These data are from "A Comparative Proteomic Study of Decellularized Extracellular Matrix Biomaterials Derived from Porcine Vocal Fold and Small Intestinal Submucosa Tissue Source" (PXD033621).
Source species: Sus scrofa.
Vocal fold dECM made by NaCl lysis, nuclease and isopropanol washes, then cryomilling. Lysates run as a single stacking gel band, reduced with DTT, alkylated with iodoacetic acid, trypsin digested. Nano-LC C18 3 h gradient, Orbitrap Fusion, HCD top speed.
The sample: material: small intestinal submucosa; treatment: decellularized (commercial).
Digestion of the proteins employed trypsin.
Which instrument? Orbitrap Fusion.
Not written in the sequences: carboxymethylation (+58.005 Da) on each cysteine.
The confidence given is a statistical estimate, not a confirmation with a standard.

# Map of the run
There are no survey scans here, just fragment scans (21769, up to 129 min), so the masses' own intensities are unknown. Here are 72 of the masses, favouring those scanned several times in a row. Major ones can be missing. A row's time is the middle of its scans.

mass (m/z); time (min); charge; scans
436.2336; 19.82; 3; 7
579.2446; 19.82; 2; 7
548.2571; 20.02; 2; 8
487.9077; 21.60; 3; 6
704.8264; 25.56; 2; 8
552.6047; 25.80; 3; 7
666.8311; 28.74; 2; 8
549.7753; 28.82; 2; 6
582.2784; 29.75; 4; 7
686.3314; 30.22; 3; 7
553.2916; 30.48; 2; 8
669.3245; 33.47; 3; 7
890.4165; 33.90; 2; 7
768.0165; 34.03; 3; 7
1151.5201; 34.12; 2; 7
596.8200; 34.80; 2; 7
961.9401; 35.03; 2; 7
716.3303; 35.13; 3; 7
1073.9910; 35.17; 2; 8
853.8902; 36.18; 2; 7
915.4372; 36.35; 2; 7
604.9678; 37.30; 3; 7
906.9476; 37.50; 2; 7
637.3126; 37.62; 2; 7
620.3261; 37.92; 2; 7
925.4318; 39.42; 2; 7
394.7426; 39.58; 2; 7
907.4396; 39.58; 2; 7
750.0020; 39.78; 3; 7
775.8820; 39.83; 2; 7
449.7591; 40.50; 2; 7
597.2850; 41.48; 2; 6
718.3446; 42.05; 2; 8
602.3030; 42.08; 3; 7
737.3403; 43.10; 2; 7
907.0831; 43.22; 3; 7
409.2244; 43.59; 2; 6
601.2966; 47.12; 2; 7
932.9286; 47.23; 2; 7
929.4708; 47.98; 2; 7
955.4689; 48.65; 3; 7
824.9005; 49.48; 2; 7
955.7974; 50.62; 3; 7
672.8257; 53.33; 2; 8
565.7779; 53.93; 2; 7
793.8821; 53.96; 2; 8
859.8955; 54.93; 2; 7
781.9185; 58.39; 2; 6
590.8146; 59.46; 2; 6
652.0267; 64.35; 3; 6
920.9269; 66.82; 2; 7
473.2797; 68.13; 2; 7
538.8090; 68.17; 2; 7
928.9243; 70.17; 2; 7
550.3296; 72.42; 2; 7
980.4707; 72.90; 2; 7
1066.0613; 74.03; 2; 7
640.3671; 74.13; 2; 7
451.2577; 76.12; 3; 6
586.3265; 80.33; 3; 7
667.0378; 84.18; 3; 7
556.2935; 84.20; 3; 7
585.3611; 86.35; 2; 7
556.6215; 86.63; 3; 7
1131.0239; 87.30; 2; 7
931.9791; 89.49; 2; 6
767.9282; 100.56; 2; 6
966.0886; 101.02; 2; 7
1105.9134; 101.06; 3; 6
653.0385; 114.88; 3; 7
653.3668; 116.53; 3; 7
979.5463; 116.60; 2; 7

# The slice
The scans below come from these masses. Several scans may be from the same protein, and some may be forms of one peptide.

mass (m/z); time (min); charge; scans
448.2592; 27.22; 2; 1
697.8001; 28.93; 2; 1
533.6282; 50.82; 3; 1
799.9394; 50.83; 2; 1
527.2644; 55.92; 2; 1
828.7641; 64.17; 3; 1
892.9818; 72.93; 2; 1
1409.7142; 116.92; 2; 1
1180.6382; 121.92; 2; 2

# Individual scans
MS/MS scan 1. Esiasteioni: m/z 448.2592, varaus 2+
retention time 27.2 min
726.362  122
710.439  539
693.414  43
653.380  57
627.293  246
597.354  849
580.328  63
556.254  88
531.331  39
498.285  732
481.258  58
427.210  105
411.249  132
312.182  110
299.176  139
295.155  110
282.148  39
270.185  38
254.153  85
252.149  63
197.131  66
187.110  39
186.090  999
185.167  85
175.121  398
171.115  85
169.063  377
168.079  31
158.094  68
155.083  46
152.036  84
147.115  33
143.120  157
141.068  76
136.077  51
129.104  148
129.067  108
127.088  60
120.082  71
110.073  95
What it could be:
1) GQIVSVHR [99%]
Annotated peaks: {"186.090": "b(2)", "597.354": "y(5)", "498.285": "y(4)", "710.439": "y(6)", "175.121": "y(1)", "169.063": "b(2)-NH3", "299.176": "b(3)", "411.249": "y(3)", "312.182": "y(2)", "295.155": "y(2)-NH3", "110.073": "imm(H)", "158.094": "a(2)", "580.328": "y(5)-NH3", "481.258": "y(4)-NH3", "693.414": "y(6)-NH3", "282.148": "b(3)-NH3", "187.110": "internal VS", "168.079": "b(2)-H2O"}

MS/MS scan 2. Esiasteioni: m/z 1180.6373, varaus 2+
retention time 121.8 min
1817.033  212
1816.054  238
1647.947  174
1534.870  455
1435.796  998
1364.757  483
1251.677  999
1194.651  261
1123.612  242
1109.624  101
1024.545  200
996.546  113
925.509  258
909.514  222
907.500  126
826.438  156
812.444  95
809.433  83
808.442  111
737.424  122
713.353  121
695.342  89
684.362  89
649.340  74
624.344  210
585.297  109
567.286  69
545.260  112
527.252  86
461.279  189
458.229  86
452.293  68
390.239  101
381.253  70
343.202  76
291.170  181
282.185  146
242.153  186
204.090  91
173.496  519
What it could be:
1) LQTDSPALVALGAVDTALYAVGSK [99%]
Annotated peaks: {"1251.677": "y(13)", "1435.796": "y(15)", "1364.757": "y(14)", "1534.870": "y(16)", "1194.651": "y(12)", "925.509": "b(9)", "1123.612": "y(11)", "1816.054": "y(19)", "909.514": "y(9)", "624.344": "y(6)", "1024.545": "y(10)", "461.279": "y(5)", "242.153": "b(2)", "291.170": "y(3)", "1647.947": "y(17)", "826.438": "b(8)", "282.185": "internal PAL", "907.500": "b(9)-H2O", "737.424": "y(7)", "713.353": "b(7)", "996.546": "b(10)", "545.260": "b(5)", "1109.624": "b(11)", "390.239": "y(4)", "695.342": "b(7)-H2O", "458.229": "b(4)", "527.252": "b(5)-H2O", "343.202": "b(3)", "381.253": "internal PALV", "452.293": "internal PALVA"}

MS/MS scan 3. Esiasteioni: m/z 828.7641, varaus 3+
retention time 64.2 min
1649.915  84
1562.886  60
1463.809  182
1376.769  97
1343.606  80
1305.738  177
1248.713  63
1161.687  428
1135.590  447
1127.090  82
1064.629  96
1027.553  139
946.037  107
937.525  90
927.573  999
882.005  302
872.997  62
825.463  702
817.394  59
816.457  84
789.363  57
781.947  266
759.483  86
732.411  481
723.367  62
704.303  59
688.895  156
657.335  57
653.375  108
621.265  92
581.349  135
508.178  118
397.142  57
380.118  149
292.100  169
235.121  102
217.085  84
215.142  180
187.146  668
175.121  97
What it could be:
1) TISEM[Dioxidation]QLSVSAGSPHPATGTIIVR [90%]
Annotated peaks: {"927.573": "y(9)", "825.463": "y(17)++", "187.146": "a(2)", "732.411": "y(15)++", "1135.590": "y(22)++", "1161.687": "y(11)", "882.005": "y(18)++", "781.947": "y(16)++", "1463.809": "y(15)", "215.142": "b(2)", "1305.738": "y(13)", "292.100": "internal M[Dioxidation]Q", "688.895": "y(14)++", "380.118": "internal SEM[Dioxidation]", "1027.553": "y(20)++", "581.349": "y(11)++", "508.178": "internal SEM[Dioxidation]Q", "653.375": "y(13)++", "946.037": "y(19)++", "235.121": "internal PH", "175.121": "y(1)", "1064.629": "y(10)", "937.525": "y(19)-NH3++", "759.483": "y(7)", "217.085": "internal SE", "1649.915": "y(17)", "816.457": "y(17)-H2O++", "1248.713": "y(12)", "872.997": "y(18)-H2O++", "1562.886": "y(16)", "817.394": "b(7)-H2O", "704.303": "b(6)-H2O"}

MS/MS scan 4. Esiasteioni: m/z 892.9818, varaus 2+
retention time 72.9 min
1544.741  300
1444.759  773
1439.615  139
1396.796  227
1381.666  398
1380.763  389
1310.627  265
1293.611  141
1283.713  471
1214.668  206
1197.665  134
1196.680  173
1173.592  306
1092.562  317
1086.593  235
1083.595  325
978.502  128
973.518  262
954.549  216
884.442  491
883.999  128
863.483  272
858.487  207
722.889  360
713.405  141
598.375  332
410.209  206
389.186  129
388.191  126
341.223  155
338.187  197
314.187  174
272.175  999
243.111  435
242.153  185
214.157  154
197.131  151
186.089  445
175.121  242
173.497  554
What it could be:
1) SPGFLSIEQLDTRPPK [99%]
Annotated peaks: {"1444.759": "b(13)", "1283.713": "y(11)", "722.889": "b(13)++", "598.375": "y(5)", "1083.595": "y(9)", "1396.796": "y(12)", "954.549": "y(8)", "1196.680": "y(10)", "341.223": "y(3)", "713.405": "y(6)", "389.186": "b(4)"}

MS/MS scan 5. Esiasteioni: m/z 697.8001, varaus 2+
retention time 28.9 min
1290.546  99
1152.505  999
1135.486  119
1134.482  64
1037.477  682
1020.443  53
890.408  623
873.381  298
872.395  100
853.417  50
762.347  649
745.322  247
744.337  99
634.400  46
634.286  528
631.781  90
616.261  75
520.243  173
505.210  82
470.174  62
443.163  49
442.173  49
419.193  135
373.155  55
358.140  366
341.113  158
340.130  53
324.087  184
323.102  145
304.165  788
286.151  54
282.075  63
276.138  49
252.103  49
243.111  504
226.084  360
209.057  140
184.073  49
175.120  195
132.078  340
What it could be:
1) NQDFQQNTDER [99%]
Annotated peaks: {"1152.505": "y(9)", "304.165": "y(2)", "1037.477": "y(8)", "762.347": "y(6)", "890.408": "y(7)", "634.286": "y(5)", "243.111": "b(2)", "358.140": "b(3)", "226.084": "b(2)-NH3", "873.381": "y(7)-NH3", "745.322": "y(6)-NH3", "175.120": "y(1)", "520.243": "y(4)", "341.113": "b(3)-NH3", "419.193": "y(3)", "1135.486": "y(9)-NH3", "872.395": "y(7)-H2O", "744.337": "y(6)-H2O", "631.781": "y(10)-H2O++", "505.210": "b(4)", "286.151": "y(2)-H2O", "340.130": "b(3)-H2O", "1020.443": "y(8)-NH3", "276.138": "internal FQ"}

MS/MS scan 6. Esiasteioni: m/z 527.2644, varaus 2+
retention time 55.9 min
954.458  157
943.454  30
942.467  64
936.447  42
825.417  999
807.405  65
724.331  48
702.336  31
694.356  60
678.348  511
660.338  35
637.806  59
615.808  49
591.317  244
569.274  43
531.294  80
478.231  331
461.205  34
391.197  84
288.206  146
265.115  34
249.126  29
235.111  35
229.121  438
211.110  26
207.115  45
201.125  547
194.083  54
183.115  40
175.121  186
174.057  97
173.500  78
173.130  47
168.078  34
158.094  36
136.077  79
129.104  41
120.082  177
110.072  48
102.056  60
What it could be:
1) VEFSLSSER [99%]
Annotated peaks: {"825.417": "y(7)", "201.125": "a(2)", "678.348": "y(6)", "229.121": "b(2)", "478.231": "y(4)", "591.317": "y(5)", "175.121": "y(1)", "120.082": "imm(F)", "954.458": "y(8)", "391.197": "y(3)", "807.405": "y(7)-H2O", "102.056": "imm(E)", "207.115": "internal FS-CO", "936.447": "y(8)-H2O", "158.094": "y(1)-NH3", "660.338": "y(6)-H2O", "235.111": "internal FS", "461.205": "y(4)-NH3", "211.110": "b(2)-H2O"}

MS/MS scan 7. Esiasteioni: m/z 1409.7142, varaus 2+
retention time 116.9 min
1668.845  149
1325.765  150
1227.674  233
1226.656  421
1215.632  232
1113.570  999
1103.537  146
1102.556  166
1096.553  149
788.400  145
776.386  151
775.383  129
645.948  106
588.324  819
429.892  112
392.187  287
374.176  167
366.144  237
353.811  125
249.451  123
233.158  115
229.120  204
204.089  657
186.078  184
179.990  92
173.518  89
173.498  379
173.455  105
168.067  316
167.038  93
What it could be:
1) EVYVPSSIFQDDLVIPDIAEPGTWK [90%]
Annotated peaks: {"1113.570": "y(10)", "588.324": "y(5)", "1226.656": "y(11)", "392.187": "b(3)", "229.120": "b(2)", "374.176": "b(3)-H2O", "1096.553": "y(10)-NH3", "1668.845": "y(15)", "788.400": "y(7)"}

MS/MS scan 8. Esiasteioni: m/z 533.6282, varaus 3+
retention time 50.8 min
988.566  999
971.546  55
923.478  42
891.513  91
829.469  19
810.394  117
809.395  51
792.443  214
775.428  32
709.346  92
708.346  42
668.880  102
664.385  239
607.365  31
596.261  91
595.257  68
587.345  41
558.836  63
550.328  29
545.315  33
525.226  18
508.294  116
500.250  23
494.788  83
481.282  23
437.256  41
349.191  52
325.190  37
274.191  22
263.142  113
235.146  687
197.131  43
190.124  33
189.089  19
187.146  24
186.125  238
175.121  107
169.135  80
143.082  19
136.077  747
What it could be:
1) YVYGKPVQGVAYVR [99%]
Annotated peaks: {"988.566": "y(9)", "136.077": "imm(Y)", "235.146": "a(2)", "664.385": "y(6)", "186.125": "internal GK", "792.443": "y(7)", "508.294": "y(4)", "263.142": "b(2)", "175.121": "y(1)", "668.880": "y(12)++", "891.513": "y(8)", "494.788": "y(9)++", "169.135": "internal PV-CO", "558.836": "y(10)++", "971.546": "y(9)-NH3", "349.191": "internal YGK", "197.131": "internal PV", "437.256": "y(3)", "587.345": "y(11)++", "325.190": "internal PVQ", "607.365": "y(5)", "550.328": "y(10)-NH3++", "481.282": "internal PVQGV", "274.191": "y(2)"}

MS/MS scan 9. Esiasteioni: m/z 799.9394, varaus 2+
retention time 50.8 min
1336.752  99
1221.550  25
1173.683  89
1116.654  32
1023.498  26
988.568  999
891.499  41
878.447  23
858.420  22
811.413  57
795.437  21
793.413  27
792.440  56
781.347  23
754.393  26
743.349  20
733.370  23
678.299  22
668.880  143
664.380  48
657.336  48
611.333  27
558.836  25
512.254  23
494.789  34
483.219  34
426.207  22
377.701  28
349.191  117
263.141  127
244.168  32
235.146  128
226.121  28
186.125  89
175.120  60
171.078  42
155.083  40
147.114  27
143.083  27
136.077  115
The same neutral mass as scan 8, at another charge and at about the same time. Recurring here: that scan's y(1), y(6), y(7), y(8), y(9), y(9)++, y(10)++ and y(12)++.
What it could be:
1) YVYGKPVQGVAYVR [99%]
Annotated peaks: {"988.568": "y(9)", "668.880": "y(12)++", "235.146": "a(2)", "263.141": "b(2)", "349.191": "internal YGK", "136.077": "imm(Y)", "1336.752": "y(12)", "1173.683": "y(11)", "186.125": "internal GK", "175.120": "y(1)", "792.440": "y(7)", "664.380": "y(6)", "891.499": "y(8)", "483.219": "b(4)", "494.789": "y(9)++", "1116.654": "y(10)", "611.333": "b(5)", "558.836": "y(10)++", "426.207": "b(3)"}

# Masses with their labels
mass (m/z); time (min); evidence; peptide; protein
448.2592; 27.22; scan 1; GQIVSVHR; C4a anaphylatoxin (A0A8D1JAI8)
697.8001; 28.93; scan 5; NQDFQQNTDER; C4a anaphylatoxin (A0A8D1JAI8)
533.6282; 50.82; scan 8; YVYGKPVQGVAYVR; C4a anaphylatoxin (A0A8D1JAI8)
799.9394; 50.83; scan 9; YVYGKPVQGVAYVR; C4a anaphylatoxin (A0A8D1JAI8)
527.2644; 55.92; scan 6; VEFSLSSER; C4a anaphylatoxin (A0A8D1JAI8)
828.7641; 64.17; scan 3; TISEM[Dioxidation]QLSVSAGSPHPATGTIIVR; C4a anaphylatoxin (A0A8D1JAI8)
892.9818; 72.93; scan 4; SPGFLSIEQLDTRPPK; C4a anaphylatoxin (A0A8D1JAI8)
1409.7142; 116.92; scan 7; EVYVPSSIFQDDLVIPDIAEPGTWK; C4a anaphylatoxin (A0A8D1JAI8)
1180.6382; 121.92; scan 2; LQTDSPALVALGAVDTALYAVGSK; C4a anaphylatoxin (A0A8D1JAI8)

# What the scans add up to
- Scans 1, 2, 3, 4, 5, 6, 7, 8 and 9: 8 peptides of C4a anaphylatoxin (A0A8D1JAI8). These scans cover residues 72-80, 190-214, 270-283, 417-427, 439-462, 468-483, 512-519 and 590-613 of its 1791 residues.